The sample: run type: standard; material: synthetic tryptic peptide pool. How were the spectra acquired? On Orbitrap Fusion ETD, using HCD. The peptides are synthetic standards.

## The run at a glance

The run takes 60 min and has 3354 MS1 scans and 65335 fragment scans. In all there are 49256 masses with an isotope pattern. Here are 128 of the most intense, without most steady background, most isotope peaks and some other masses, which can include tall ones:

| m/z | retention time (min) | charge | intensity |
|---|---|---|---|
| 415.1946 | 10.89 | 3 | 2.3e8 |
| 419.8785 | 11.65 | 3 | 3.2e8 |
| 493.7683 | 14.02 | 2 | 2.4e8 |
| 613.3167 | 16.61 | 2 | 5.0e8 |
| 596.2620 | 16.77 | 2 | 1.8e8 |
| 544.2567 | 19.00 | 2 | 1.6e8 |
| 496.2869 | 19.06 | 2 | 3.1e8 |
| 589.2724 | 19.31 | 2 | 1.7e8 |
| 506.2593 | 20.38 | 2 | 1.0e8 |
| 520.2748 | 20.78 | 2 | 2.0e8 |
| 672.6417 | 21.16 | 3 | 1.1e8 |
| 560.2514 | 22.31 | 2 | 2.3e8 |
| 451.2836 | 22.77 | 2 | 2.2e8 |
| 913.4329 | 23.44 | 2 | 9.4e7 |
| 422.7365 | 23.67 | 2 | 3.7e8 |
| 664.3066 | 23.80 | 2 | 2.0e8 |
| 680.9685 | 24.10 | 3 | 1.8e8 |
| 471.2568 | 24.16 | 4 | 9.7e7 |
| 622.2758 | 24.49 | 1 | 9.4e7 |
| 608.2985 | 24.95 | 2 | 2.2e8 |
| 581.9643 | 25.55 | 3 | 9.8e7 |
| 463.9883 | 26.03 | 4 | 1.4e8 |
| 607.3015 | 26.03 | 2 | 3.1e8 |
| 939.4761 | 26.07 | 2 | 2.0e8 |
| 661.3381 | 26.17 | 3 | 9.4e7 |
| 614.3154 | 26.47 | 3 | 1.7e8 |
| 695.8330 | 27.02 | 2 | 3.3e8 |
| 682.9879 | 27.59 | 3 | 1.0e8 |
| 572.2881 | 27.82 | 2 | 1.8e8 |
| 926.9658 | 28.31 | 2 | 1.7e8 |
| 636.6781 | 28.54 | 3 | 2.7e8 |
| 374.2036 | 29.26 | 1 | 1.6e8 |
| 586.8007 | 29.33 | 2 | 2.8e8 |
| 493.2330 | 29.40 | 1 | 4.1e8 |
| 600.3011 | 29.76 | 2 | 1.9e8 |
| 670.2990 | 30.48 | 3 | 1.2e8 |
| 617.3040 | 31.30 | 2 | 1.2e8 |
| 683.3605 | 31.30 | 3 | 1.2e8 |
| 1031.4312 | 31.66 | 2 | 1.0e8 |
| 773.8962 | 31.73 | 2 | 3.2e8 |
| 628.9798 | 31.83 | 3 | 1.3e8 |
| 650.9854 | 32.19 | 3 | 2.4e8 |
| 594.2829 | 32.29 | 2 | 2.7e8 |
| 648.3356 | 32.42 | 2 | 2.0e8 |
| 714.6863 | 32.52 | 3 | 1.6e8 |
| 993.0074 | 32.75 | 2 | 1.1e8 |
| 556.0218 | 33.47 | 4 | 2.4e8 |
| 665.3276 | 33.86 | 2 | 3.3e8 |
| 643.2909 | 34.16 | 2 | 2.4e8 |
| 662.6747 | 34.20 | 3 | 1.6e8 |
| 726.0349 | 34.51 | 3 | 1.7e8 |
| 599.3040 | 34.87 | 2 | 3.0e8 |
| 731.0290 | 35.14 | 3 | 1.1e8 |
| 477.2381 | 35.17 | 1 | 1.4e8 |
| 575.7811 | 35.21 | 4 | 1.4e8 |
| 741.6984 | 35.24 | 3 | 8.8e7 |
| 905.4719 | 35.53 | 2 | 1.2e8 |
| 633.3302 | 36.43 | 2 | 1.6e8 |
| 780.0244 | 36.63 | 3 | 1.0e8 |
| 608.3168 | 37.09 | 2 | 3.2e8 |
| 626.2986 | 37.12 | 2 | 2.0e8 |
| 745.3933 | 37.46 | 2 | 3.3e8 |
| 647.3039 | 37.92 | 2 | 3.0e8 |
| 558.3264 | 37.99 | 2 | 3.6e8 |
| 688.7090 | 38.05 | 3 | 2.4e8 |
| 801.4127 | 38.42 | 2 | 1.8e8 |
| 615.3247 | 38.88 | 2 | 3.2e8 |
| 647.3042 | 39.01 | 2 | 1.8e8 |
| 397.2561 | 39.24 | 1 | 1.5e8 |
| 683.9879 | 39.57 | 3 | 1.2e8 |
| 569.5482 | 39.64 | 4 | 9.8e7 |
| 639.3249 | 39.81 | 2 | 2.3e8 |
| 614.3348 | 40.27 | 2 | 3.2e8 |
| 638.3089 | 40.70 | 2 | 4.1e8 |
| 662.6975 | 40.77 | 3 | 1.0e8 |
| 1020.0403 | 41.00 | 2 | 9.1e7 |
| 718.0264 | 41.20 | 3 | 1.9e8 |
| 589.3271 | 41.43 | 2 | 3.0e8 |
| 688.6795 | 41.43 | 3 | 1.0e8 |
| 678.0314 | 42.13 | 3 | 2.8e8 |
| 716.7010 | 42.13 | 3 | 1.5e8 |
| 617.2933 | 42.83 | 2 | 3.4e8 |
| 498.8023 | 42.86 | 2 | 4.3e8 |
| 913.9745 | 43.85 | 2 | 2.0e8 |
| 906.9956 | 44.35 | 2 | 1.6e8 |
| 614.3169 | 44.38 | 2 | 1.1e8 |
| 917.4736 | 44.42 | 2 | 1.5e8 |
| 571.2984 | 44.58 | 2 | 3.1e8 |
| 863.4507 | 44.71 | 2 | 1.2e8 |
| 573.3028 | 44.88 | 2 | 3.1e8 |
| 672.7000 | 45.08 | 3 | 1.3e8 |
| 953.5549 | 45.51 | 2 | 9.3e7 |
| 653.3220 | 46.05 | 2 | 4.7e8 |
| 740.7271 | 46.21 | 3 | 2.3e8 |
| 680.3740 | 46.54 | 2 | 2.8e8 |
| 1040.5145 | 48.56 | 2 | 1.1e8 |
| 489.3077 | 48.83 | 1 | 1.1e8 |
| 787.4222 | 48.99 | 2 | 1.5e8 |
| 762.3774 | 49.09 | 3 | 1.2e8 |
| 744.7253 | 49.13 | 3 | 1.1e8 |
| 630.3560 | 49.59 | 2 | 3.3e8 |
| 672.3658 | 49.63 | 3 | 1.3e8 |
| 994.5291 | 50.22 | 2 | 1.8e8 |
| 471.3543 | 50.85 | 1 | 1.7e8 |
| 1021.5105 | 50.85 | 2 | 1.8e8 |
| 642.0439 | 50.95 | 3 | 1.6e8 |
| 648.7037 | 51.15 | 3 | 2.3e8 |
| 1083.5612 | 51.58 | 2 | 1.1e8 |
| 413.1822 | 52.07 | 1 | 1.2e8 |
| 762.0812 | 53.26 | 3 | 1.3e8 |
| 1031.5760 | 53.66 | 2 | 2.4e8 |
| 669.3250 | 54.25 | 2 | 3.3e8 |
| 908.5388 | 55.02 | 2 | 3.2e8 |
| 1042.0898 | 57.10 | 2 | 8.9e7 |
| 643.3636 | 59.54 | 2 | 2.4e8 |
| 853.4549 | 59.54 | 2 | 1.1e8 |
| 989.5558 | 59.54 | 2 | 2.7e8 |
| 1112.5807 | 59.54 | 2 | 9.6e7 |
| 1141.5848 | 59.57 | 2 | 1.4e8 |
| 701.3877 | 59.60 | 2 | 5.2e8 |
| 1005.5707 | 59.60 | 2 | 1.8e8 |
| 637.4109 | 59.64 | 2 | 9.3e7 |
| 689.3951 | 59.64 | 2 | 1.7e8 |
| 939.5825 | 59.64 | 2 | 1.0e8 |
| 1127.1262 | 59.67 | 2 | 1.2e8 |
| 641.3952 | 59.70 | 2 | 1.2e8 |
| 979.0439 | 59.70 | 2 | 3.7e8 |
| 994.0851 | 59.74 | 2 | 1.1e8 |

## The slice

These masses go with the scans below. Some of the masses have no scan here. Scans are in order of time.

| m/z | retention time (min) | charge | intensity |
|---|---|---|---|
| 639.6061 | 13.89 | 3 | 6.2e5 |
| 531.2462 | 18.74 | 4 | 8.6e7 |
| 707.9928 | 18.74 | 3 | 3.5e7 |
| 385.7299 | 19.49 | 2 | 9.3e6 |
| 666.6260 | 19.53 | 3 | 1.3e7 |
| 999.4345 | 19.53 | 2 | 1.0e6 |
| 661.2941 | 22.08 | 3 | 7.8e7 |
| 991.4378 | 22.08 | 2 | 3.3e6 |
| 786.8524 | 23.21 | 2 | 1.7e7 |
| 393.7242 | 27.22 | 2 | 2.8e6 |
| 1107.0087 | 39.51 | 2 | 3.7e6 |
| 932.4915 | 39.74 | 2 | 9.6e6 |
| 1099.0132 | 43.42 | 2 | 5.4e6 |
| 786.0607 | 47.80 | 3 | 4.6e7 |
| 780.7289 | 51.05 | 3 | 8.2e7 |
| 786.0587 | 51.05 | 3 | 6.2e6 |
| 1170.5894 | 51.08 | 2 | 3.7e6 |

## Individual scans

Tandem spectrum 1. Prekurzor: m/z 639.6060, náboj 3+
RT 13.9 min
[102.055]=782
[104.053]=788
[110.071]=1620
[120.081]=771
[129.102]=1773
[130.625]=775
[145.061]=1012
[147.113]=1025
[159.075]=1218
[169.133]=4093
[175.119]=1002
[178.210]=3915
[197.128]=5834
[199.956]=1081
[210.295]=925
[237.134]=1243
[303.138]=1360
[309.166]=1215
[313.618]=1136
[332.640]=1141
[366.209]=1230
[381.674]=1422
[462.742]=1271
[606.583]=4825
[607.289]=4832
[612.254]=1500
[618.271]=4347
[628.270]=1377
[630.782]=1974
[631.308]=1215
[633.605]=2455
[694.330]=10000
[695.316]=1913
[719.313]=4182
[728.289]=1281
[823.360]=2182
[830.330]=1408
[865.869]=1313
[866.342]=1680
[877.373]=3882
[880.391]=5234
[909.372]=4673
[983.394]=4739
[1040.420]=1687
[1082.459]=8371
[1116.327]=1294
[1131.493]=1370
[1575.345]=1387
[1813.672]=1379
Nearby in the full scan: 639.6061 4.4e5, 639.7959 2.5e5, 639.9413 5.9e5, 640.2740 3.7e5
Fragment annotation: [(175.119, "y(1) +R"), (607.289, "y(5)"), (694.330, "y(6) +S"), (823.360, "y(7) +E"), (880.391, "y(8) +G"), (1040.420, "y(9) +C[+57.0215]"), (728.289, "y(12)++ +HYD"), (865.869, "y(14)++ +M[+15.9949]K"), (909.372, "y(15)++ +S"), (606.583, "y(15)+++"), (381.674, "b(6)++"), (877.373, "b(7) +D"), (612.254, "b(10)++ +C[+57.0215]GE"), (618.271, "prec-CH4SO+++"), (633.605, "prec-H2O+++"), (102.055, "imm. E"), (104.053, "imm. M"), (110.071, "imm. H"), (120.081, "imm. F")]
Potential peptides:
1. VSM[+15.9949]KHYDC[+57.0215]GESGNNFR (0.99)

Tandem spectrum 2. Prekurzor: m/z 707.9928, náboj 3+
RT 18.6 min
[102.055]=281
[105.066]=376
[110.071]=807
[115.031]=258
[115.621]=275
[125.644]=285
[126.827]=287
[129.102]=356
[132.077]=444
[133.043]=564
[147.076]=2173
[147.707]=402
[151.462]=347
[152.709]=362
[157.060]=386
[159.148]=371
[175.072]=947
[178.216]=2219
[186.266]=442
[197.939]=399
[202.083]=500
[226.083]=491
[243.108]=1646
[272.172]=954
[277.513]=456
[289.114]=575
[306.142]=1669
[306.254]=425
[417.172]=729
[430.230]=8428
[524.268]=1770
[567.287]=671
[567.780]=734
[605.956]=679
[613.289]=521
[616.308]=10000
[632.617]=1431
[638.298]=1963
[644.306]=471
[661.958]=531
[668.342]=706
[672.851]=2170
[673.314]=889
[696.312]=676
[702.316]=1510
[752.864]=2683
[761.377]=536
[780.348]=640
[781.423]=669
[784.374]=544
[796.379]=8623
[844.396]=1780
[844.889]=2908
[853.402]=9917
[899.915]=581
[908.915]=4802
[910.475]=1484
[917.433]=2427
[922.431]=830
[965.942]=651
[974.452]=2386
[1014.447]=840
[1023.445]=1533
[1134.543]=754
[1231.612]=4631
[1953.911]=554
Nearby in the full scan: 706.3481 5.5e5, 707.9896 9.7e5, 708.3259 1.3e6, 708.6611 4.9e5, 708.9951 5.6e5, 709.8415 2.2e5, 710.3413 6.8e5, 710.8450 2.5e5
Fragment annotation: [(430.230, "y(4)"), (567.287, "y(5) +H"), (668.342, "y(6) +T"), (781.423, "y(7) +L"), (910.475, "y(8) +E"), (524.268, "y(9)++ +H"), (1134.543, "y(10) +S"), (567.780, "y(10)++"), (1231.612, "y(11) +P"), (616.308, "y(11)++"), (672.851, "y(12)++ +L"), (752.864, "y(13)++ +C[+57.0215]"), (796.379, "y(14)++ +S"), (853.402, "y(15)++ +N"), (917.433, "y(16)++ +Q"), (974.452, "y(17)++ +N"), (175.072, "b(2) +SS"), (289.114, "b(3) +N"), (417.172, "b(4) +Q"), (129.102, "y(1)-H2O"), (844.396, "y(15)-H2O++"), (844.889, "y(15)-NH3++"), (908.915, "y(16)-NH3++"), (965.942, "y(17)-NH3++"), (157.060, "b(2)-H2O"), (147.076, "a(2)"), (702.316, "prec-NH3+++"), (202.083, "int SN"), (243.108, "int NQ"), (102.055, "imm. E"), (110.071, "imm. H"), (133.043, "imm. C(cam)")]
Potential peptides:
1. SSNQNSC[+57.0215]LPSHELTHPGEK (0.99)

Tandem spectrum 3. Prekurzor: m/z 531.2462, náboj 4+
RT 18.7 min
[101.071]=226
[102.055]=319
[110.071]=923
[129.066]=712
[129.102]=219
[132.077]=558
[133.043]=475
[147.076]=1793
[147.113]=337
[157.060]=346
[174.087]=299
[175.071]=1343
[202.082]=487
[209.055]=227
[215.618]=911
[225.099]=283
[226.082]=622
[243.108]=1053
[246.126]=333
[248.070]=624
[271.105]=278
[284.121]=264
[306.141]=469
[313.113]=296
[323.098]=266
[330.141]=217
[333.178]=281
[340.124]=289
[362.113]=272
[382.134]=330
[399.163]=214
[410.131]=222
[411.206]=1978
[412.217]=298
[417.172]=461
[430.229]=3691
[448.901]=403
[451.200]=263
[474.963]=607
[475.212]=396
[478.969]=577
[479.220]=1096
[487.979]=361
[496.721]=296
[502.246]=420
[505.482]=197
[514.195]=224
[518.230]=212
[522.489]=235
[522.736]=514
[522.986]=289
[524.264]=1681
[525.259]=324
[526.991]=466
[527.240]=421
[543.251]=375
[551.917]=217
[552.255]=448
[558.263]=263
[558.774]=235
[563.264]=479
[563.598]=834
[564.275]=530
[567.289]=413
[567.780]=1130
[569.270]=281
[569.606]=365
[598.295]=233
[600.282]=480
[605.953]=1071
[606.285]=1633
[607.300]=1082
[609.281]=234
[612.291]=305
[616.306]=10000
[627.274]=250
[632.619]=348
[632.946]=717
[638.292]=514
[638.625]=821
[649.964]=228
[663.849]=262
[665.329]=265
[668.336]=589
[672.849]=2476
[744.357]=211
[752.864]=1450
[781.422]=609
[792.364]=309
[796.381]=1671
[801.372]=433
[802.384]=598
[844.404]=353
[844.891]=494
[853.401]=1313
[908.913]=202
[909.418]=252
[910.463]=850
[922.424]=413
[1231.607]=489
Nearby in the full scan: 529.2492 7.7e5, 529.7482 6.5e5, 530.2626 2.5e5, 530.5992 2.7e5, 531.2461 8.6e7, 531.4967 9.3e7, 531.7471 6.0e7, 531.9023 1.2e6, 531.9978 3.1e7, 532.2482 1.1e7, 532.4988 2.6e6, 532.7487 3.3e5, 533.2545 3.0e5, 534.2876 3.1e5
Same neutral mass as scan 2, in a different charge state and at about the same time. The peaks in common include that scan's y(9)++, y(10)++, y(11), y(11)++, y(12)++, y(13)++, y(14)++ and y(15)++.
Fragment annotation: [(147.113, "y(1) +K"), (333.178, "y(3) +GE"), (430.229, "y(4) +P"), (215.618, "y(4)++"), (567.289, "y(5) +H"), (668.336, "y(6) +T"), (781.422, "y(7) +L"), (910.463, "y(8) +E"), (524.264, "y(9)++ +H"), (567.780, "y(10)++ +S"), (1231.607, "y(11) +P"), (616.306, "y(11)++"), (411.206, "y(11)+++"), (672.849, "y(12)++ +L"), (448.901, "y(12)+++"), (752.864, "y(13)++ +C[+57.0215]"), (502.246, "y(13)+++"), (796.381, "y(14)++ +S"), (853.401, "y(15)++ +N"), (569.270, "y(15)+++"), (649.964, "y(17)+++ +NQ"), (175.071, "b(2) +SS"), (417.172, "b(4) +NQ"), (129.102, "y(1)-H2O"), (412.217, "y(4)-H2O"), (558.774, "y(10)-H2O++"), (607.300, "y(11)-H2O++"), (663.849, "y(12)-H2O++"), (744.357, "y(13)-NH3++"), (844.404, "y(15)-H2O++"), (844.891, "y(15)-NH3++"), (908.913, "y(16)-NH3++"), (157.060, "b(2)-H2O"), (271.105, "b(3)-H2O"), (399.163, "b(4)-H2O"), (147.076, "a(2)"), (526.991, "prec-NH3++++"), (174.087, "int SN-CO"), (202.082, "int SN"), (225.099, "int SH"), (243.108, "int NQ"), (248.070, "int SC[+57.0215]"), (284.121, "int PGE"), (330.141, "int SNQ"), (362.113, "int NSC[+57.0215]"), (451.200, "int PSHE"), (564.275, "int PSHEL"), (665.329, "int PSHELT"), (101.071, "imm. Q"), (102.055, "imm. E"), (110.071, "imm. H"), (133.043, "imm. C(cam)"), (527.240, "prec-NH3++++ iso1"), (569.606, "y(15)+++ iso1"), (909.418, "y(16)-NH3++ iso1")]
Potential peptides:
1. SSNQNSC[+57.0215]LPSHELTHPGEK (0.99)

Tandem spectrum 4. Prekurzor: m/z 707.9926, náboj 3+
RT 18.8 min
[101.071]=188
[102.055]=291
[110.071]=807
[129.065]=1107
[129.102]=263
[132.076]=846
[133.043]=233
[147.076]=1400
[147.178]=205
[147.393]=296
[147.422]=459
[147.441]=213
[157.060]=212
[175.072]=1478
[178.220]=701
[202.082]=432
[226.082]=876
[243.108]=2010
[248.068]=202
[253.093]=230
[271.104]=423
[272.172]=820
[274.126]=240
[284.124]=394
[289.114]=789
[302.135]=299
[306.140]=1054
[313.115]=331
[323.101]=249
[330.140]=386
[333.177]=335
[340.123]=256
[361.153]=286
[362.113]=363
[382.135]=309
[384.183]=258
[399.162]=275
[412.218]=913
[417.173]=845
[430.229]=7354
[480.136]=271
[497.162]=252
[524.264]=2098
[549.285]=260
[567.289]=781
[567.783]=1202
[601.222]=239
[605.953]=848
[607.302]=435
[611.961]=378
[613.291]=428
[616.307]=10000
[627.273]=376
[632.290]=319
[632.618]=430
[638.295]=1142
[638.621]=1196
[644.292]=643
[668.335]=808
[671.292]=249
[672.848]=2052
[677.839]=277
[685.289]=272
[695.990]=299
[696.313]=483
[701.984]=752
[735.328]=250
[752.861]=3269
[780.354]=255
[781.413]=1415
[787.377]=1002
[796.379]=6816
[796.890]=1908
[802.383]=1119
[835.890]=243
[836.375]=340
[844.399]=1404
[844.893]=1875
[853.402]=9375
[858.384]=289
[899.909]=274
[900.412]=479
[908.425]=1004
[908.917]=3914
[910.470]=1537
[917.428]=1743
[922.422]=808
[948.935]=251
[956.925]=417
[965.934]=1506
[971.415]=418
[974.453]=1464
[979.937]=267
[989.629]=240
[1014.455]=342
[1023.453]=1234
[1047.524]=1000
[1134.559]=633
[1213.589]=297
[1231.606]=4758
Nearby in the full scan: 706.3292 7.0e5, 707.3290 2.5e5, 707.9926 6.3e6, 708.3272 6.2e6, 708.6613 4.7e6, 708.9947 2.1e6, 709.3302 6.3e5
The same neutral mass as scan 3, in a different charge state and at about the same time. Recurring here: that scan's y(9)++, y(10)++, y(11), y(11)++, y(12)++, y(13)++, y(14)++ and y(15)++.
Fragment annotation: [(333.177, "y(3) +GEK"), (430.229, "y(4) +P"), (567.289, "y(5) +H"), (668.335, "y(6) +T"), (781.413, "y(7) +L"), (910.470, "y(8) +E"), (1047.524, "y(9) +H"), (524.264, "y(9)++"), (1134.559, "y(10) +S"), (567.783, "y(10)++"), (1231.606, "y(11) +P"), (616.307, "y(11)++"), (672.848, "y(12)++ +L"), (752.861, "y(13)++ +C[+57.0215]"), (796.379, "y(14)++ +S"), (853.402, "y(15)++ +N"), (917.428, "y(16)++ +Q"), (611.961, "y(16)+++"), (974.453, "y(17)++ +N"), (175.072, "b(2) +SS"), (289.114, "b(3) +N"), (417.173, "b(4) +Q"), (129.102, "y(1)-H2O"), (412.218, "y(4)-H2O"), (1213.589, "y(11)-H2O"), (607.302, "y(11)-H2O++"), (787.377, "y(14)-H2O++"), (844.399, "y(15)-H2O++"), (844.893, "y(15)-NH3++"), (908.425, "y(16)-H2O++"), (908.917, "y(16)-NH3++"), (965.934, "y(17)-NH3++"), (157.060, "b(2)-H2O"), (271.104, "b(3)-H2O"), (399.162, "b(4)-H2O"), (601.222, "b(6)-NH3"), (147.076, "a(2)"), (701.984, "prec-H2O+++"), (202.082, "int SN"), (243.108, "int NQ"), (248.068, "int SC[+57.0215]"), (274.126, "int C[+57.0215]L"), (284.124, "int PGE"), (330.140, "int SNQ"), (361.153, "int SC[+57.0215]L"), (362.113, "int NSC[+57.0215]"), (101.071, "imm. Q"), (102.055, "imm. E"), (110.071, "imm. H"), (133.043, "imm. C(cam)"), (796.890, "y(14)++ iso1")]
Potential peptides:
1. SSNQNSC[+57.0215]LPSHELTHPGEK (0.99)

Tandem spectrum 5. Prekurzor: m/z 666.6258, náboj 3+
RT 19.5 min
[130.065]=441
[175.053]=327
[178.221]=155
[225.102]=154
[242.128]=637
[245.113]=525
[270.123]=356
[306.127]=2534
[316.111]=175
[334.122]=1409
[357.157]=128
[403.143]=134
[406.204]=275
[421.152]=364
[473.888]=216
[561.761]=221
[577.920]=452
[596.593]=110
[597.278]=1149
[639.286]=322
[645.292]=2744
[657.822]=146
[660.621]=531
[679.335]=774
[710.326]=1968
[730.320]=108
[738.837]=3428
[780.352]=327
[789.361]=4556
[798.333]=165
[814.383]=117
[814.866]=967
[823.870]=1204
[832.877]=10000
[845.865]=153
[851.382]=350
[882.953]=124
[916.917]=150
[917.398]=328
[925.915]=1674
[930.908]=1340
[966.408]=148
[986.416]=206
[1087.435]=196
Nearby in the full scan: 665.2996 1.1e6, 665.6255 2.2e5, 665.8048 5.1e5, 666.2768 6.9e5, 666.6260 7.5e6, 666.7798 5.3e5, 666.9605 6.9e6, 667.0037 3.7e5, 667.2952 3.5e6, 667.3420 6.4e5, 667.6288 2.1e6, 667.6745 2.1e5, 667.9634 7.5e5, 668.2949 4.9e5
Fragment annotation: [(406.204, "y(4)"), (679.335, "y(7) +SSV"), (851.382, "y(9) +GD"), (966.408, "y(10) +D"), (561.761, "y(11)++ +R"), (597.278, "y(12)++ +A"), (710.326, "y(14)++ +PE"), (738.837, "y(15)++ +G"), (789.361, "y(16)++ +T"), (832.877, "y(17)++ +S"), (925.915, "y(18)++ +W"), (334.122, "b(2) +M[+15.9949]W"), (421.152, "b(3) +S"), (730.320, "y(15)-NH3++"), (780.352, "y(16)-H2O++"), (823.870, "y(17)-H2O++"), (916.917, "y(18)-H2O++"), (917.398, "y(18)-NH3++"), (270.123, "b(2)-CH4SO"), (316.111, "b(2)-H2O"), (357.157, "b(3)-CH4SO"), (403.143, "b(3)-H2O"), (306.127, "a(2)"), (645.292, "prec-CH4SO+++"), (660.621, "prec-H2O+++")]
Potential peptides:
1. M[+15.9949]WSTGPEARDGDSSVSSGR (0.99)

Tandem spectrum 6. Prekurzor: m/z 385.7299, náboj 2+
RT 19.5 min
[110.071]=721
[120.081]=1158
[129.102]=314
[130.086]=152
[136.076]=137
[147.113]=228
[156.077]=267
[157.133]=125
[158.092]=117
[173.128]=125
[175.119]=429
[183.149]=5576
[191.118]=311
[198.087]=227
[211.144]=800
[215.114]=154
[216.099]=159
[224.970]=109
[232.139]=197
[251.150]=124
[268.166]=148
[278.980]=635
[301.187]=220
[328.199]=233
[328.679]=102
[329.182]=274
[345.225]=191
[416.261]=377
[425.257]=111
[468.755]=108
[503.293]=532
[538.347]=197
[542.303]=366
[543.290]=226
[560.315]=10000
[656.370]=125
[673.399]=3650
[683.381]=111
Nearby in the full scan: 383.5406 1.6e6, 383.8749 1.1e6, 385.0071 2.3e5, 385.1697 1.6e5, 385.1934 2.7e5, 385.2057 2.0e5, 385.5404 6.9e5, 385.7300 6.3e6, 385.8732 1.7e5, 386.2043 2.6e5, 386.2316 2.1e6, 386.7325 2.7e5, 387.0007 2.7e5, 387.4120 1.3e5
Fragment annotation: [(175.119, "y(1) +R"), (232.139, "y(2) +G"), (345.225, "y(3) +I"), (416.261, "y(4) +A"), (503.293, "y(5) +S"), (560.315, "y(6) +G"), (673.399, "y(7) +I"), (211.144, "b(2) +PI"), (268.166, "b(3) +G"), (158.092, "y(1)-NH3"), (215.114, "y(2)-NH3"), (328.199, "y(3)-NH3"), (542.303, "y(6)-H2O"), (543.290, "y(6)-NH3"), (656.370, "y(7)-NH3"), (183.149, "a(2)"), (198.087, "int GSA-H2O"), (216.099, "int GSA"), (329.182, "int IGSA")]
Potential peptides:
1. PIGSAIGR (0.99)

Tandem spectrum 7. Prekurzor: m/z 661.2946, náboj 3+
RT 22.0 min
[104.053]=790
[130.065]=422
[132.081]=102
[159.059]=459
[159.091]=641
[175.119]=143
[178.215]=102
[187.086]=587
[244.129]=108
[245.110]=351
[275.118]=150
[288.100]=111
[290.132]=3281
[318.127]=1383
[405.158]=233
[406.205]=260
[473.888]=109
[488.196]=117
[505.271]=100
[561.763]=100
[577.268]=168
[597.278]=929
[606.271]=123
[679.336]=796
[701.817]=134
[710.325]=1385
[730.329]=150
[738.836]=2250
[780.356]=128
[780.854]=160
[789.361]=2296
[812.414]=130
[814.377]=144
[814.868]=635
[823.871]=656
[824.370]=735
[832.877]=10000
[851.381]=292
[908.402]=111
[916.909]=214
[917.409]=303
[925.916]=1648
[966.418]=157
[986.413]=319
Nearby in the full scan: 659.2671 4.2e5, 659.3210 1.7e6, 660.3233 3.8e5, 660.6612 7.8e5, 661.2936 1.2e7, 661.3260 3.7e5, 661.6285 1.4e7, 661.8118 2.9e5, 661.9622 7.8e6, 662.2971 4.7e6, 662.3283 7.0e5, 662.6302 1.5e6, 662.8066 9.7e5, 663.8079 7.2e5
Relative to scan 5, the neutral mass is about 15.99 Da lighter. The peaks in common include scan 5's y(10), y(11)++, y(12)++, y(14)++, y(15)++, y(16)++, y(17)++ and y(18)++. Moved by the same mass: scan 5's b(2) to 318.127, b(3) to 405.158.
Fragment annotation: [(175.119, "y(1) +R"), (406.205, "y(4) +SSG"), (505.271, "y(5) +V"), (679.336, "y(7) +SS"), (851.381, "y(9) +GD"), (966.418, "y(10) +D"), (561.763, "y(11)++ +R"), (597.278, "y(12)++ +A"), (710.325, "y(14)++ +PE"), (738.836, "y(15)++ +G"), (789.361, "y(16)++ +T"), (832.877, "y(17)++ +S"), (925.916, "y(18)++ +W"), (318.127, "b(2) +MW"), (405.158, "b(3) +S"), (701.817, "y(14)-NH3++"), (730.329, "y(15)-NH3++"), (780.854, "y(16)-NH3++"), (824.370, "y(17)-NH3++"), (916.909, "y(18)-H2O++"), (917.409, "y(18)-NH3++"), (488.196, "b(4)-H2O"), (290.132, "a(2)"), (104.053, "imm. M"), (159.091, "imm. W")]
Potential peptides:
1. MWSTGPEARDGDSSVSSGR (0.99)

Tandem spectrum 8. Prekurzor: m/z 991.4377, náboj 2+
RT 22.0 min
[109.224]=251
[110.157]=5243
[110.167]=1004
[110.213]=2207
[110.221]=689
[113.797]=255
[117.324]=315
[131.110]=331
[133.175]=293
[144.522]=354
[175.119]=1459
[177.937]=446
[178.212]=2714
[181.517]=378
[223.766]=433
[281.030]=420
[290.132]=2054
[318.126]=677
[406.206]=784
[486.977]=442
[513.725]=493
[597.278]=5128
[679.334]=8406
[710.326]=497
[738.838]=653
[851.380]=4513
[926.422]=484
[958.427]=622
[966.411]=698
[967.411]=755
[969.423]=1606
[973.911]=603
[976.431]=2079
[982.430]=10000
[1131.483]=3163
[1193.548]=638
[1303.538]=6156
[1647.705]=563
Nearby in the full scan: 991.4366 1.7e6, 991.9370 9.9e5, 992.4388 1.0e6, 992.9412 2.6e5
Same neutral mass as scan 7, at another charge and at about the same time. Recurring here: scan 7's y(1), y(4), y(7), y(9), y(10), y(12)++, y(14)++ and y(15)++.
Fragment annotation: [(175.119, "y(1) +R"), (406.206, "y(4) +SSG"), (679.334, "y(7) +SSV"), (851.380, "y(9) +GD"), (966.411, "y(10) +D"), (1193.548, "y(12) +AR"), (597.278, "y(12)++"), (710.326, "y(14)++ +PE"), (738.838, "y(15)++ +G"), (318.126, "b(2) +MW"), (1131.483, "b(10)"), (1303.538, "b(12) +GD"), (1647.705, "y(17)-NH3"), (290.132, "a(2)"), (982.430, "prec-H2O++"), (967.411, "y(10) iso1")]
Potential peptides:
1. MWSTGPEARDGDSSVSSGR (0.99)

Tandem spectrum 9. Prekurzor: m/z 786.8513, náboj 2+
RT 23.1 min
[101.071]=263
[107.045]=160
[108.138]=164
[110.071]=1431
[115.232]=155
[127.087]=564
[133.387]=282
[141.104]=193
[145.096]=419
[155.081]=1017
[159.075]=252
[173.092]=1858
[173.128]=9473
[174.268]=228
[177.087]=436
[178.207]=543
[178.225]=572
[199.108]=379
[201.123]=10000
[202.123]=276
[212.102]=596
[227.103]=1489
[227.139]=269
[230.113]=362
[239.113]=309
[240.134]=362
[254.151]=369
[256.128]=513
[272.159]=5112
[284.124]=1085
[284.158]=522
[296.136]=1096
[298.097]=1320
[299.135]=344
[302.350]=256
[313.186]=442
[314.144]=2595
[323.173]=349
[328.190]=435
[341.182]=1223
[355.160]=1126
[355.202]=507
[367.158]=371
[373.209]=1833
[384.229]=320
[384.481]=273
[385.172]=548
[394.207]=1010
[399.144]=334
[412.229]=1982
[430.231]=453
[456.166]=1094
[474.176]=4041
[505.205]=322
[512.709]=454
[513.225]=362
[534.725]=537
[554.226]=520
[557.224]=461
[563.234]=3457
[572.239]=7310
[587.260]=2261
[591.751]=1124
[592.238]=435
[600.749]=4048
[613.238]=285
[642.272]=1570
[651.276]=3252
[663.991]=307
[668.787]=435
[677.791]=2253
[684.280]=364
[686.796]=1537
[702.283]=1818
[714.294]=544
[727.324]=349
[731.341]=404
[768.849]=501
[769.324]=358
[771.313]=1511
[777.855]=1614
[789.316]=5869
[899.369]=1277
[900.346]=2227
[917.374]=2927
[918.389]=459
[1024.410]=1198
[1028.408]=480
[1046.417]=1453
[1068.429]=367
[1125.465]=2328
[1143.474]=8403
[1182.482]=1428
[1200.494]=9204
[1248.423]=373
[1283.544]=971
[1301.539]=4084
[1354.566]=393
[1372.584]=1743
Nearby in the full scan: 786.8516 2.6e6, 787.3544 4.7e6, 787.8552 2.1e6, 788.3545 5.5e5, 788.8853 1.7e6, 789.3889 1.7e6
Fragment annotation: [(177.087, "y(2) +TG"), (314.144, "y(3) +H"), (474.176, "y(4) +C[+57.0215]"), (587.260, "y(5) +I"), (702.283, "y(6) +D"), (789.316, "y(7) +S"), (917.374, "y(8) +Q"), (1046.417, "y(9) +E"), (1143.474, "y(10) +P"), (572.239, "y(10)++"), (1200.494, "y(11) +G"), (600.749, "y(11)++"), (1301.539, "y(12) +T"), (651.276, "y(12)++"), (1372.584, "y(13) +A"), (686.796, "y(13)++"), (201.123, "b(2) +SL"), (272.159, "b(3) +A"), (373.209, "b(4) +T"), (430.231, "b(5) +G"), (159.075, "y(2)-H2O"), (296.136, "y(3)-H2O"), (456.166, "y(4)-H2O"), (684.280, "y(6)-H2O"), (771.313, "y(7)-H2O"), (899.369, "y(8)-H2O"), (900.346, "y(8)-NH3"), (1028.408, "y(9)-H2O"), (1125.465, "y(10)-H2O"), (563.234, "y(10)-H2O++"), (1182.482, "y(11)-H2O"), (591.751, "y(11)-H2O++"), (592.238, "y(11)-NH3++"), (1283.544, "y(12)-H2O"), (642.272, "y(12)-H2O++"), (1354.566, "y(13)-H2O"), (677.791, "y(13)-H2O++"), (254.151, "b(3)-H2O"), (355.202, "b(4)-H2O"), (173.128, "a(2)"), (777.855, "prec-H2O++"), (127.087, "int GP-CO"), (145.096, "int AT-CO"), (155.081, "int GP"), (173.092, "int AT"), (199.108, "int PE-CO"), (212.102, "int ATG-H2O"), (227.103, "int PE"), (230.113, "int ATG"), (239.113, "int HT"), (256.128, "int TGP"), (284.124, "int GPE"), (298.097, "int C[+57.0215]H"), (355.160, "int PEQ"), (385.172, "int TGPE"), (399.144, "int C[+57.0215]HT"), (557.224, "int PEQSD"), (101.071, "imm. Q"), (110.071, "imm. H"), (202.123, "b(2) iso1"), (918.389, "y(8) iso1")]
Potential peptides:
1. SLATGPEQSDIC[+57.0215]HTG (0.99)

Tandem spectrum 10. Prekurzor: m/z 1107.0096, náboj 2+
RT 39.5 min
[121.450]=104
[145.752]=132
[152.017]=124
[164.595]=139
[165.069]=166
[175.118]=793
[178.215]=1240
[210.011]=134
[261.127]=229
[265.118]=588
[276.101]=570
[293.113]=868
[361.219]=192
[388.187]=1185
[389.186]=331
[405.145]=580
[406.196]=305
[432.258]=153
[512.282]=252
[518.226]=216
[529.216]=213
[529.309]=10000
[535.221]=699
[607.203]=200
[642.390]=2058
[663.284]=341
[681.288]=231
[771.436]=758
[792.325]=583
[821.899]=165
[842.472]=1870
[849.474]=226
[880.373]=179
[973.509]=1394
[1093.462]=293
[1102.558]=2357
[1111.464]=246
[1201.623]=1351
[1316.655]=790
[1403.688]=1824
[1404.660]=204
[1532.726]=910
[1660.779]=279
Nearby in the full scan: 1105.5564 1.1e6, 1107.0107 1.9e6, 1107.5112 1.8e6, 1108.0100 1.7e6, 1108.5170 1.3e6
Fragment annotation: [(175.118, "y(1) +R"), (361.219, "y(3) +SV"), (432.258, "y(4) +A"), (529.309, "y(5) +P"), (642.390, "y(6) +I"), (771.436, "y(7) +E"), (842.472, "y(8) +A"), (973.509, "y(9) +M"), (1102.558, "y(10) +E"), (1201.623, "y(11) +V"), (1316.655, "y(12) +D"), (1403.688, "y(13) +S"), (1532.726, "y(14) +E"), (1660.779, "y(15) +Q"), (293.113, "b(2) +EY"), (406.196, "b(3) +L"), (681.288, "b(5) +M[+15.9949]Q"), (1111.464, "b(9)"), (512.282, "y(5)-NH3"), (821.899, "y(15)-H2O++"), (388.187, "b(3)-H2O"), (535.221, "b(4)-H2O"), (663.284, "b(5)-H2O"), (792.325, "b(6)-H2O"), (1093.462, "b(9)-H2O"), (265.118, "a(2)"), (261.127, "int LM[+15.9949]"), (276.101, "int M[+15.9949]Q"), (389.186, "int LM[+15.9949]Q"), (405.145, "int M[+15.9949]QE"), (518.226, "int LM[+15.9949]QE")]
Potential peptides:
1. EYLM[+15.9949]QESDVEMAEIPASVR (0.99)

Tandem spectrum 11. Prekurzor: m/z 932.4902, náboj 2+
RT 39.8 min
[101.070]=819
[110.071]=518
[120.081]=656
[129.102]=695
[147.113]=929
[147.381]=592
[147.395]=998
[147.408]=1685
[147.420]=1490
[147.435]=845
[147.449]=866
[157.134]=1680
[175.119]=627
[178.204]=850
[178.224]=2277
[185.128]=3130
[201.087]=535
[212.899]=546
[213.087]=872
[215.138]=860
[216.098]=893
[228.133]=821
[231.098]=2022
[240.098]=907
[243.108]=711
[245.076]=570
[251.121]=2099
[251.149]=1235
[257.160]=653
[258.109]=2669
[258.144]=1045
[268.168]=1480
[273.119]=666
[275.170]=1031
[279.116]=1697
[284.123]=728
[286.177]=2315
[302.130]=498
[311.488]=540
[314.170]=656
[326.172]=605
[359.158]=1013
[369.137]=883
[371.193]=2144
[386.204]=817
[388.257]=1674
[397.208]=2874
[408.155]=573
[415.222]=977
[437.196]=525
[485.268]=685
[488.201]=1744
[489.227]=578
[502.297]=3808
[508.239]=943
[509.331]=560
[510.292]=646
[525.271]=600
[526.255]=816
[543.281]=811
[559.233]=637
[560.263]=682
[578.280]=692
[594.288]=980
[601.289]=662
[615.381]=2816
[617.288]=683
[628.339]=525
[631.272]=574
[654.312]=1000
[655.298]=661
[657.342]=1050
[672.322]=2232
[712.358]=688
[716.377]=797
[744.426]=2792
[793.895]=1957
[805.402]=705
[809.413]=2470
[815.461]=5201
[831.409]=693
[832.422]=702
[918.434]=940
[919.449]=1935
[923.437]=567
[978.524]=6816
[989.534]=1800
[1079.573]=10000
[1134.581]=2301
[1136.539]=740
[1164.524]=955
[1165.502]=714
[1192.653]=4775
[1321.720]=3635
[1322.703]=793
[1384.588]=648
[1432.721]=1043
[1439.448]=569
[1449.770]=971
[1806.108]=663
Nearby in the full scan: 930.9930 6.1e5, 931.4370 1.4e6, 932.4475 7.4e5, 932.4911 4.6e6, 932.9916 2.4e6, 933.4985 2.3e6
Fragment annotation: [(147.113, "y(1) +K"), (275.170, "y(2) +Q"), (388.257, "y(3) +L"), (502.297, "y(4) +N"), (615.381, "y(5) +L"), (744.426, "y(6) +E"), (815.461, "y(7) +A"), (978.524, "y(8) +Y"), (1079.573, "y(9) +T"), (1192.653, "y(10) +I"), (1321.720, "y(11) +E"), (1449.770, "y(12) +Q"), (185.128, "b(2) +LA"), (286.177, "b(3) +T"), (415.222, "b(4) +E"), (543.281, "b(5) +Q"), (672.322, "b(6) +E"), (129.102, "y(1)-H2O"), (257.160, "y(2)-H2O"), (258.144, "y(2)-NH3"), (485.268, "y(4)-NH3"), (1432.721, "y(12)-NH3"), (716.377, "y(12)-H2O++"), (831.409, "y(14)-H2O++"), (268.168, "b(3)-H2O"), (397.208, "b(4)-H2O"), (525.271, "b(5)-H2O"), (526.255, "b(5)-NH3"), (654.312, "b(6)-H2O"), (655.298, "b(6)-NH3"), (157.134, "a(2)"), (201.087, "int AE"), (213.087, "int TE-H2O"), (215.138, "int IT"), (228.133, "int LN"), (231.098, "int TE"), (240.098, "int EQ-H2O"), (258.109, "int EQ"), (284.123, "int ATE-H2O"), (302.130, "int ATE"), (314.170, "int AEL"), (359.158, "int TEQ"), (371.193, "int QEI"), (488.201, "int TEQE"), (101.070, "imm. Q"), (1322.703, "y(11) iso1")]
Potential peptides:
1. LATEQEITYAELNLQK (0.99)

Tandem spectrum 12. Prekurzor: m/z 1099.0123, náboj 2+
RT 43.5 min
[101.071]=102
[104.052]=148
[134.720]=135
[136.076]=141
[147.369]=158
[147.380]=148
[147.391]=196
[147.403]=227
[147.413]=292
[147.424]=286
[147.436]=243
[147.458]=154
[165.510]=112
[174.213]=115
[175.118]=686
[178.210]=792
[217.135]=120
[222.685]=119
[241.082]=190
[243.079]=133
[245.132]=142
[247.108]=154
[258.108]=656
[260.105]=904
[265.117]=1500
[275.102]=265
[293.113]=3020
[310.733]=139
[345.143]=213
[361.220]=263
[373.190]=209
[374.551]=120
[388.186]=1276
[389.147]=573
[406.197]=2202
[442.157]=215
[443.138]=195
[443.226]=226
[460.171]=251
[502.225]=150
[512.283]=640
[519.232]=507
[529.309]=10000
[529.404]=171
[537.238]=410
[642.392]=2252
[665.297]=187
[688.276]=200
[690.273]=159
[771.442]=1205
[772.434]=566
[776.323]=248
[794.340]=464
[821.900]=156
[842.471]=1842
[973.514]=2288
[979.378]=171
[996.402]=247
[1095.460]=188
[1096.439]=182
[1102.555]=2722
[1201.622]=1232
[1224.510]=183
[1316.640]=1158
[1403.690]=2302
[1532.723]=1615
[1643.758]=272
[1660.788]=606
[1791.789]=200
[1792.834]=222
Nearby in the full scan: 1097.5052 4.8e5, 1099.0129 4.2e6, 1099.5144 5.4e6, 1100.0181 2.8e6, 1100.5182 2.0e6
Compared with scan 10, the neutral mass is about 15.99 Da lighter. Shared peaks include that scan's y(8), y(9), y(10), y(11), y(12), y(13), y(14) and y(15). Moved by the same mass: that scan's b(5) to 665.297, b(9) to 1095.460.
Fragment annotation: [(175.118, "y(1) +R"), (361.220, "y(3) +SV"), (529.309, "y(5) +PA"), (642.392, "y(6) +I"), (771.442, "y(7) +E"), (842.471, "y(8) +A"), (973.514, "y(9) +M"), (1102.555, "y(10) +E"), (1201.622, "y(11) +V"), (1316.640, "y(12) +D"), (1403.690, "y(13) +S"), (1532.723, "y(14) +E"), (1660.788, "y(15) +Q"), (293.113, "b(2) +EY"), (406.197, "b(3) +L"), (537.238, "b(4) +M"), (665.297, "b(5) +Q"), (794.340, "b(6) +E"), (996.402, "b(8) +SD"), (1095.460, "b(9) +V"), (1224.510, "b(10) +E"), (512.283, "y(5)-NH3"), (1643.758, "y(15)-NH3"), (821.900, "y(15)-H2O++"), (275.102, "b(2)-H2O"), (388.186, "b(3)-H2O"), (519.232, "b(4)-H2O"), (776.323, "b(6)-H2O"), (979.378, "b(8)-NH3"), (265.117, "a(2)"), (217.135, "int LM-CO"), (245.132, "int LM"), (258.108, "int QE"), (260.105, "int MQ"), (345.143, "int QES"), (373.190, "int LMQ"), (389.147, "int MQE"), (460.171, "int QESD"), (502.225, "int LMQE"), (101.071, "imm. Q"), (104.052, "imm. M"), (136.076, "imm. Y"), (772.434, "y(7) iso1")]
Potential peptides:
1. EYLMQESDVEMAEIPASVR (0.99)

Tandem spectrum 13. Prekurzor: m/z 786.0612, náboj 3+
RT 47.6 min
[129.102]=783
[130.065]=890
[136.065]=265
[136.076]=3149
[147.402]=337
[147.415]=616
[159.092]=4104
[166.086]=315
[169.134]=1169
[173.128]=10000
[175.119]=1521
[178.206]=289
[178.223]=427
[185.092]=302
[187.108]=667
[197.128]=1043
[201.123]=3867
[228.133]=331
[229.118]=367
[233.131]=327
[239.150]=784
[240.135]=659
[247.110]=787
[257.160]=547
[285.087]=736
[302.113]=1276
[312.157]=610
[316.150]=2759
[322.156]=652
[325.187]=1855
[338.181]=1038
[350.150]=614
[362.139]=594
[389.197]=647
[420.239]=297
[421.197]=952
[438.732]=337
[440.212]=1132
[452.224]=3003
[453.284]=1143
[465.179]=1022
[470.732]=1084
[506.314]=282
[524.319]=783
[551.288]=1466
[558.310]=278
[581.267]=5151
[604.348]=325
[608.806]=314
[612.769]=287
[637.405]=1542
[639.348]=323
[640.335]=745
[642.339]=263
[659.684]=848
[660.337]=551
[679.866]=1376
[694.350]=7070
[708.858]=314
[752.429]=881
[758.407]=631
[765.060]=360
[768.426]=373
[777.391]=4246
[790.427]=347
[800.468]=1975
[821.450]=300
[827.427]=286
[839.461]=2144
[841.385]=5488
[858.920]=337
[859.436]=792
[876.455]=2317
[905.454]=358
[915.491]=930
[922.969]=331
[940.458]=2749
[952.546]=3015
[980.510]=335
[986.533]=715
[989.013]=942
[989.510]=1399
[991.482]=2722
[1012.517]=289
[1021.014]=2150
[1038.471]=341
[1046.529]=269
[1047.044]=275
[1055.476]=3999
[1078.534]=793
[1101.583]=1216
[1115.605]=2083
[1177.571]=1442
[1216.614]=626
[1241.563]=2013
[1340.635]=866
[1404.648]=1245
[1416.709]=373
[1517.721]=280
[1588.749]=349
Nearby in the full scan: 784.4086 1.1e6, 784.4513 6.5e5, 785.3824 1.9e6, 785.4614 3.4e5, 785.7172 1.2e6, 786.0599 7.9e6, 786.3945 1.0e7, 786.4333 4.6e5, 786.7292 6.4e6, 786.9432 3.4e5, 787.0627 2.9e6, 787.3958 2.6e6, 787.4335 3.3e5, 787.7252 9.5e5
Fragment annotation: [(175.119, "y(1) +R"), (338.181, "y(2) +Y"), (452.224, "y(3) +N"), (581.267, "y(4) +E"), (694.350, "y(5) +L"), (841.385, "y(6) +M[+15.9949]"), (421.197, "y(6)++"), (940.458, "y(7) +V"), (470.732, "y(7)++"), (1055.476, "y(8) +D"), (1241.563, "y(9) +W"), (1404.648, "y(10) +Y"), (1517.721, "y(11) +L"), (1588.749, "y(12) +A"), (858.920, "y(13)++ +K"), (922.969, "y(14)++ +Q"), (1021.014, "y(16)++ +PV"), (1078.534, "y(17)++ +D"), (201.123, "b(2) +SL"), (316.150, "b(3) +D"), (640.335, "b(6) +PVQ"), (768.426, "b(7) +K"), (839.461, "b(8) +A"), (420.239, "b(8)++"), (952.546, "b(9) +L"), (1115.605, "b(10) +Y"), (558.310, "b(10)++"), (1416.709, "b(12) +WD"), (708.858, "b(12)++"), (758.407, "b(13)++ +V"), (777.391, "y(6)-CH4SO"), (389.197, "y(6)-CH4SO++"), (876.455, "y(7)-CH4SO"), (438.732, "y(7)-CH4SO++"), (991.482, "y(8)-CH4SO"), (1038.471, "y(8)-NH3"), (1177.571, "y(9)-CH4SO"), (612.769, "y(9)-NH3++"), (1340.635, "y(10)-CH4SO"), (989.013, "y(16)-CH4SO++"), (1012.517, "y(16)-NH3++"), (1046.529, "y(17)-CH4SO++"), (821.450, "b(8)-H2O"), (642.339, "b(11)-H2O++"), (173.128, "a(2)"), (169.134, "int PV-CO"), (197.128, "int PV"), (228.133, "int VQ"), (229.118, "int LD"), (247.110, "int VM[+15.9949]"), (257.160, "int QK"), (302.113, "int WD"), (312.157, "int DPV"), (322.156, "int YW-CO"), (325.187, "int PVQ"), (350.150, "int YW"), (362.139, "int DVM[+15.9949]"), (440.212, "int DPVQ"), (453.284, "int PVQK"), (465.179, "int YWD"), (524.319, "int PVQKA"), (637.405, "int PVQKAL"), (136.076, "imm. Y"), (159.092, "imm. W"), (989.510, "y(16)-CH4SO++ iso1"), (1047.044, "y(17)-CH4SO++ iso1")]
Potential peptides:
1. SLDPVQKALYWDVM[+15.9949]LENYR (0.99)

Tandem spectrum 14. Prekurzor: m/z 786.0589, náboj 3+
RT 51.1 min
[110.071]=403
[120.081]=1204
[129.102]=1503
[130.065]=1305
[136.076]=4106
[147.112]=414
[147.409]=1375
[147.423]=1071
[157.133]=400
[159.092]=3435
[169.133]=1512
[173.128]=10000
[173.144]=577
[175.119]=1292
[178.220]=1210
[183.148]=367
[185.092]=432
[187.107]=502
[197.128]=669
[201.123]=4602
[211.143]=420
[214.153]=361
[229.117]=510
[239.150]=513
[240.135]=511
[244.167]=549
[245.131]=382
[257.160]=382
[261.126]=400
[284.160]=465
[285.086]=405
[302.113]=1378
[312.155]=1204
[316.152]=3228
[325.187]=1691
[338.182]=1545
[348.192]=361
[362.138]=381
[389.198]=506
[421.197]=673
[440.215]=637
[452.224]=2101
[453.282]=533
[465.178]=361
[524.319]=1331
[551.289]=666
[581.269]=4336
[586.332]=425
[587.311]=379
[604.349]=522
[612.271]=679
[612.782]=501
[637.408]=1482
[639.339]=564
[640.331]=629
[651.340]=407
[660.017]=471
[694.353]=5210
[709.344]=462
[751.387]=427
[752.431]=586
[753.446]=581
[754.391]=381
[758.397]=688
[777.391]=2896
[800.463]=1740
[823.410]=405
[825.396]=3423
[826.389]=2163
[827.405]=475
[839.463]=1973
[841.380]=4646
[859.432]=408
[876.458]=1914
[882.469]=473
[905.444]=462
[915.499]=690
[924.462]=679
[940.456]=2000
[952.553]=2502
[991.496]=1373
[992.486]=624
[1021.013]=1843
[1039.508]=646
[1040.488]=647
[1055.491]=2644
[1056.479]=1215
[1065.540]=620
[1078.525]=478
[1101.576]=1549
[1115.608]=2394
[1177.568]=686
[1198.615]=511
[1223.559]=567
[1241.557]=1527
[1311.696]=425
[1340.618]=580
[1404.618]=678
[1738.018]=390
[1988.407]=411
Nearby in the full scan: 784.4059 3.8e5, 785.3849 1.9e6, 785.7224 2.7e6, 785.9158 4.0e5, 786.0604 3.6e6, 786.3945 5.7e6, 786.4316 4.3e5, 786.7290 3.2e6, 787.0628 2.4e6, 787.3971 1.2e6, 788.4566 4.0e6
The same precursor as scan 13, but 3 min later. Shared peaks include that scan's y(6), y(6)++, y(7), y(8), y(9), y(10), y(16)++ and y(17)++.
Fragment annotation: [(175.119, "y(1) +R"), (338.182, "y(2) +Y"), (452.224, "y(3) +N"), (581.269, "y(4) +E"), (694.353, "y(5) +L"), (841.380, "y(6) +M[+15.9949]"), (421.197, "y(6)++"), (940.456, "y(7) +V"), (1055.491, "y(8) +D"), (1241.557, "y(9) +W"), (1404.618, "y(10) +Y"), (1021.013, "y(16)++"), (1078.525, "y(17)++ +D"), (201.123, "b(2) +SL"), (316.152, "b(3) +D"), (640.331, "b(6) +PVQ"), (839.463, "b(8) +KA"), (952.553, "b(9) +L"), (1115.608, "b(10) +Y"), (651.340, "b(11)++ +W"), (758.397, "b(13)++ +DV"), (777.391, "y(6)-CH4SO"), (389.198, "y(6)-CH4SO++"), (876.458, "y(7)-CH4SO"), (991.496, "y(8)-CH4SO"), (1177.568, "y(9)-CH4SO"), (1223.559, "y(9)-H2O"), (612.271, "y(9)-H2O++"), (1340.618, "y(10)-CH4SO"), (173.128, "a(2)"), (169.133, "int PV-CO"), (197.128, "int PV"), (229.117, "int LD"), (257.160, "int QK"), (261.126, "int M[+15.9949]L"), (302.113, "int WD"), (312.155, "int DPV"), (325.187, "int PVQ"), (348.192, "int ALY"), (362.138, "int DVM[+15.9949]"), (440.215, "int DPVQ"), (453.282, "int PVQK"), (465.178, "int YWD"), (524.319, "int PVQKA"), (637.408, "int PVQKAL"), (136.076, "imm. Y"), (159.092, "imm. W"), (612.782, "y(9)-H2O++ iso1"), (992.486, "y(8)-CH4SO iso1"), (1056.479, "y(8) iso1")]
Potential peptides:
1. SLDPVQKALYWDVM[+15.9949]LENYR (0.99)

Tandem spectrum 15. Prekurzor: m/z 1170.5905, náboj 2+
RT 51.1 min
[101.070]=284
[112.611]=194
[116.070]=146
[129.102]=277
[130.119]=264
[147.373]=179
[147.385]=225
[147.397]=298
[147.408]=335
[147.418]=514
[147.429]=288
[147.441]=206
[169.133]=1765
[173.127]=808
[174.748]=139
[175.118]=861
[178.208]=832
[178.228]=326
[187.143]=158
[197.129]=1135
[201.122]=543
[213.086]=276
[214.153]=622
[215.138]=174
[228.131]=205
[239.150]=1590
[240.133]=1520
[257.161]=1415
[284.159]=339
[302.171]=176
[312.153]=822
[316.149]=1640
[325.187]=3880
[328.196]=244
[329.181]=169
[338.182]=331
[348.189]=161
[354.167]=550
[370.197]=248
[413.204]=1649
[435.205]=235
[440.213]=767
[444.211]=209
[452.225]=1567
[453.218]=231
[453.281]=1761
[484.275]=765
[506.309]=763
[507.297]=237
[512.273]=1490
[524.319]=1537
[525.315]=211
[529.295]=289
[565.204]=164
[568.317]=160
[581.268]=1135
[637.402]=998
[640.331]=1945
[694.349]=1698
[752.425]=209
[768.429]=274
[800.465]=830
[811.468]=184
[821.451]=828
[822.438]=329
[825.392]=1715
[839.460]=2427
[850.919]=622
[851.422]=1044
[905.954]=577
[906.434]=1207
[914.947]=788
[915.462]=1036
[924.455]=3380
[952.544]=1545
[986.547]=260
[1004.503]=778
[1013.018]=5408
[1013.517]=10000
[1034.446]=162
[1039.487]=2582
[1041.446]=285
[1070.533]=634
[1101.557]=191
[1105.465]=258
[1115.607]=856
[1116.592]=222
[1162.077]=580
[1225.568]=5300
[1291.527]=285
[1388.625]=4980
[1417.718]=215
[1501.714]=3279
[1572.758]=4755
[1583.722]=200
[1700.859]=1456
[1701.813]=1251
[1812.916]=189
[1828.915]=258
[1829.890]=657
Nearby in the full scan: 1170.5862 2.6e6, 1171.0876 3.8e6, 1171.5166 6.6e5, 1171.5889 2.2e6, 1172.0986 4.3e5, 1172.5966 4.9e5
Against scan 14, the neutral mass is about 15.99 Da lighter. The peaks in common include scan 14's b(8), b(9), b(10), y(1), y(2), y(3), y(4) and y(5). Shifted by that mass: that scan's y(6) to 825.392, y(7) to 924.455, y(8) to 1039.487, y(9) to 1225.568, y(10) to 1388.625.
Fragment annotation: [(175.118, "y(1) +R"), (338.182, "y(2) +Y"), (452.225, "y(3) +N"), (581.268, "y(4) +E"), (694.349, "y(5) +L"), (825.392, "y(6) +M"), (924.455, "y(7) +V"), (1039.487, "y(8) +D"), (1225.568, "y(9) +W"), (1388.625, "y(10) +Y"), (1501.714, "y(11) +L"), (1572.758, "y(12) +A"), (1700.859, "y(13) +K"), (850.919, "y(13)++"), (1828.915, "y(14) +Q"), (914.947, "y(14)++"), (1013.018, "y(16)++ +PV"), (1070.533, "y(17)++ +D"), (201.122, "b(2) +SL"), (316.149, "b(3) +D"), (413.204, "b(4) +P"), (512.273, "b(5) +V"), (640.331, "b(6) +Q"), (768.429, "b(7) +K"), (839.460, "b(8) +A"), (952.544, "b(9) +L"), (1115.607, "b(10) +Y"), (435.205, "y(3)-NH3"), (906.434, "y(7)-H2O"), (905.954, "y(14)-H2O++"), (1004.503, "y(16)-NH3++"), (821.451, "b(8)-H2O"), (822.438, "b(8)-NH3"), (173.127, "a(2)"), (484.275, "a(5)"), (811.468, "a(8)"), (1162.077, "prec-NH3++"), (169.133, "int PV-CO"), (197.129, "int PV"), (213.086, "int DP"), (228.131, "int VQ"), (257.161, "int QK"), (312.153, "int DPV"), (325.187, "int PVQ"), (328.196, "int QKA"), (348.189, "int ALY"), (440.213, "int DPVQ"), (453.281, "int PVQK"), (524.319, "int PVQKA"), (637.402, "int PVQKAL"), (101.070, "imm. Q"), (525.315, "int PVQKA iso1"), (851.422, "y(13)++ iso1"), (915.462, "y(14)++ iso1"), (1013.517, "y(16)++ iso1"), (1116.592, "b(10) iso1")]
Potential peptides:
1. SLDPVQKALYWDVMLENYR (0.99)

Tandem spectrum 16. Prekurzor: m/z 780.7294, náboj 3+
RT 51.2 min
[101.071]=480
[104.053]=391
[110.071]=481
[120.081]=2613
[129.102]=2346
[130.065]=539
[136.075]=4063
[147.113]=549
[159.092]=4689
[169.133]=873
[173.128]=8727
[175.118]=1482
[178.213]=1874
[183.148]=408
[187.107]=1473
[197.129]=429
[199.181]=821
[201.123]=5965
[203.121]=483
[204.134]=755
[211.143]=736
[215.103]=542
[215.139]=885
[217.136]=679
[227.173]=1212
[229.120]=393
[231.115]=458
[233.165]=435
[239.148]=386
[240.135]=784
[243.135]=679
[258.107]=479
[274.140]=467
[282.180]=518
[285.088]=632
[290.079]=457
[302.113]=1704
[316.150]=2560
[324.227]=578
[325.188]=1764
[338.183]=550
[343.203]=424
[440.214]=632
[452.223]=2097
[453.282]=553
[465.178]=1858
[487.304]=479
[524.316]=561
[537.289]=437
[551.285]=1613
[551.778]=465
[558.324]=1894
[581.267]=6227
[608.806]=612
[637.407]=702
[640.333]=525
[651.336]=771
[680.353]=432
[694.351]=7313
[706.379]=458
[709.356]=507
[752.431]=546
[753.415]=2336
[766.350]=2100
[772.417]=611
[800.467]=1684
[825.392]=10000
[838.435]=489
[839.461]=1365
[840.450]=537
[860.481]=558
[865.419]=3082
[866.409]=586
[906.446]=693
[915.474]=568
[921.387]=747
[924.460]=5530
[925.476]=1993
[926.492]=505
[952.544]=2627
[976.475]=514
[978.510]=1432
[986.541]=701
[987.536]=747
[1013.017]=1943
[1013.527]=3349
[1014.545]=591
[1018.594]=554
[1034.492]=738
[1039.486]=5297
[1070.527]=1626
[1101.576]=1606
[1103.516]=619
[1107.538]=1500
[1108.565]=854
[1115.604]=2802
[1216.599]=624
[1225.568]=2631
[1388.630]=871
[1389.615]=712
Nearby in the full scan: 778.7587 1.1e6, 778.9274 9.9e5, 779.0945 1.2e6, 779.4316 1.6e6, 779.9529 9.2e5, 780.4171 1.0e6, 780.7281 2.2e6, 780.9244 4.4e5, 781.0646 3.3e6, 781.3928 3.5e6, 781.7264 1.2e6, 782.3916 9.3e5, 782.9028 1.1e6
Same neutral mass as scan 15, in a different charge state and at about the same time. Shared peaks include that scan's y(5), y(6), y(7), y(8), y(9), y(10), y(16)++ and y(17)++.
Fragment annotation: [(175.118, "y(1) +R"), (338.183, "y(2) +Y"), (452.223, "y(3) +N"), (581.267, "y(4) +E"), (694.351, "y(5) +L"), (825.392, "y(6) +M"), (924.460, "y(7) +V"), (1039.486, "y(8) +D"), (1225.568, "y(9) +W"), (1388.630, "y(10) +Y"), (1013.017, "y(16)++"), (1070.527, "y(17)++ +D"), (201.123, "b(2) +SL"), (316.150, "b(3) +D"), (640.333, "b(6) +PVQ"), (839.461, "b(8) +KA"), (952.544, "b(9) +L"), (1115.604, "b(10) +Y"), (906.446, "y(7)-H2O"), (173.128, "a(2)"), (169.133, "int PV-CO"), (187.107, "int DV-CO"), (197.129, "int PV"), (203.121, "int VM-CO"), (215.103, "int DV"), (215.139, "int LE-CO"), (229.120, "int LD"), (231.115, "int VM"), (243.135, "int LE"), (302.113, "int WD"), (325.188, "int PVQ"), (440.214, "int DPVQ"), (453.282, "int PVQK"), (465.178, "int YWD"), (524.316, "int PVQKA"), (637.407, "int PVQKAL"), (101.071, "imm. Q"), (104.053, "imm. M"), (136.075, "imm. Y"), (159.092, "imm. W"), (840.450, "b(8) iso1"), (925.476, "y(7) iso1"), (926.492, "y(7) iso2"), (1013.527, "y(16)++ iso1"), (1389.615, "y(10) iso1")]
Potential peptides:
1. SLDPVQKALYWDVMLENYR (0.99)
Probably mixed in: KNYEEQEISLEIVDNFWGK/3 at m/z 781.05, with y(1) 147.113, y(2) 204.134, y(4) 537.289, y(6) 766.350, y(7) 865.419, b(7) 921.387, y(8) 978.510, y(9) 1107.538

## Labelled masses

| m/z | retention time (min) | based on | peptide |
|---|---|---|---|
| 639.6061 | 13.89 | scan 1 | VSM[+15.9949]KHYDC[+57.0215]GESGNNFR |
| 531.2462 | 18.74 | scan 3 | SSNQNSC[+57.0215]LPSHELTHPGEK |
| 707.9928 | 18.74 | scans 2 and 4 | SSNQNSC[+57.0215]LPSHELTHPGEK |
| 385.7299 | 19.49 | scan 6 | PIGSAIGR |
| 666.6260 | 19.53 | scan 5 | M[+15.9949]WSTGPEARDGDSSVSSGR |
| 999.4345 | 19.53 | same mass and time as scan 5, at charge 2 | M[+15.9949]WSTGPEARDGDSSVSSGR |
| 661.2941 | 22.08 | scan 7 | MWSTGPEARDGDSSVSSGR |
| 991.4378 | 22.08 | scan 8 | MWSTGPEARDGDSSVSSGR |
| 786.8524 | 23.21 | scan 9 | SLATGPEQSDIC[+57.0215]HTG |
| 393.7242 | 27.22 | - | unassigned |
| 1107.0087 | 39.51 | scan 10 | EYLM[+15.9949]QESDVEMAEIPASVR |
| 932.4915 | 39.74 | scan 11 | LATEQEITYAELNLQK |
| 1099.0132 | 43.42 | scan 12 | EYLMQESDVEMAEIPASVR |
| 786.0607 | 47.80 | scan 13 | SLDPVQKALYWDVM[+15.9949]LENYR |
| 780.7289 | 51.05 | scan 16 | SLDPVQKALYWDVMLENYR |
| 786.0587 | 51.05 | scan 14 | SLDPVQKALYWDVM[+15.9949]LENYR |
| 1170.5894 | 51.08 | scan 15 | SLDPVQKALYWDVMLENYR |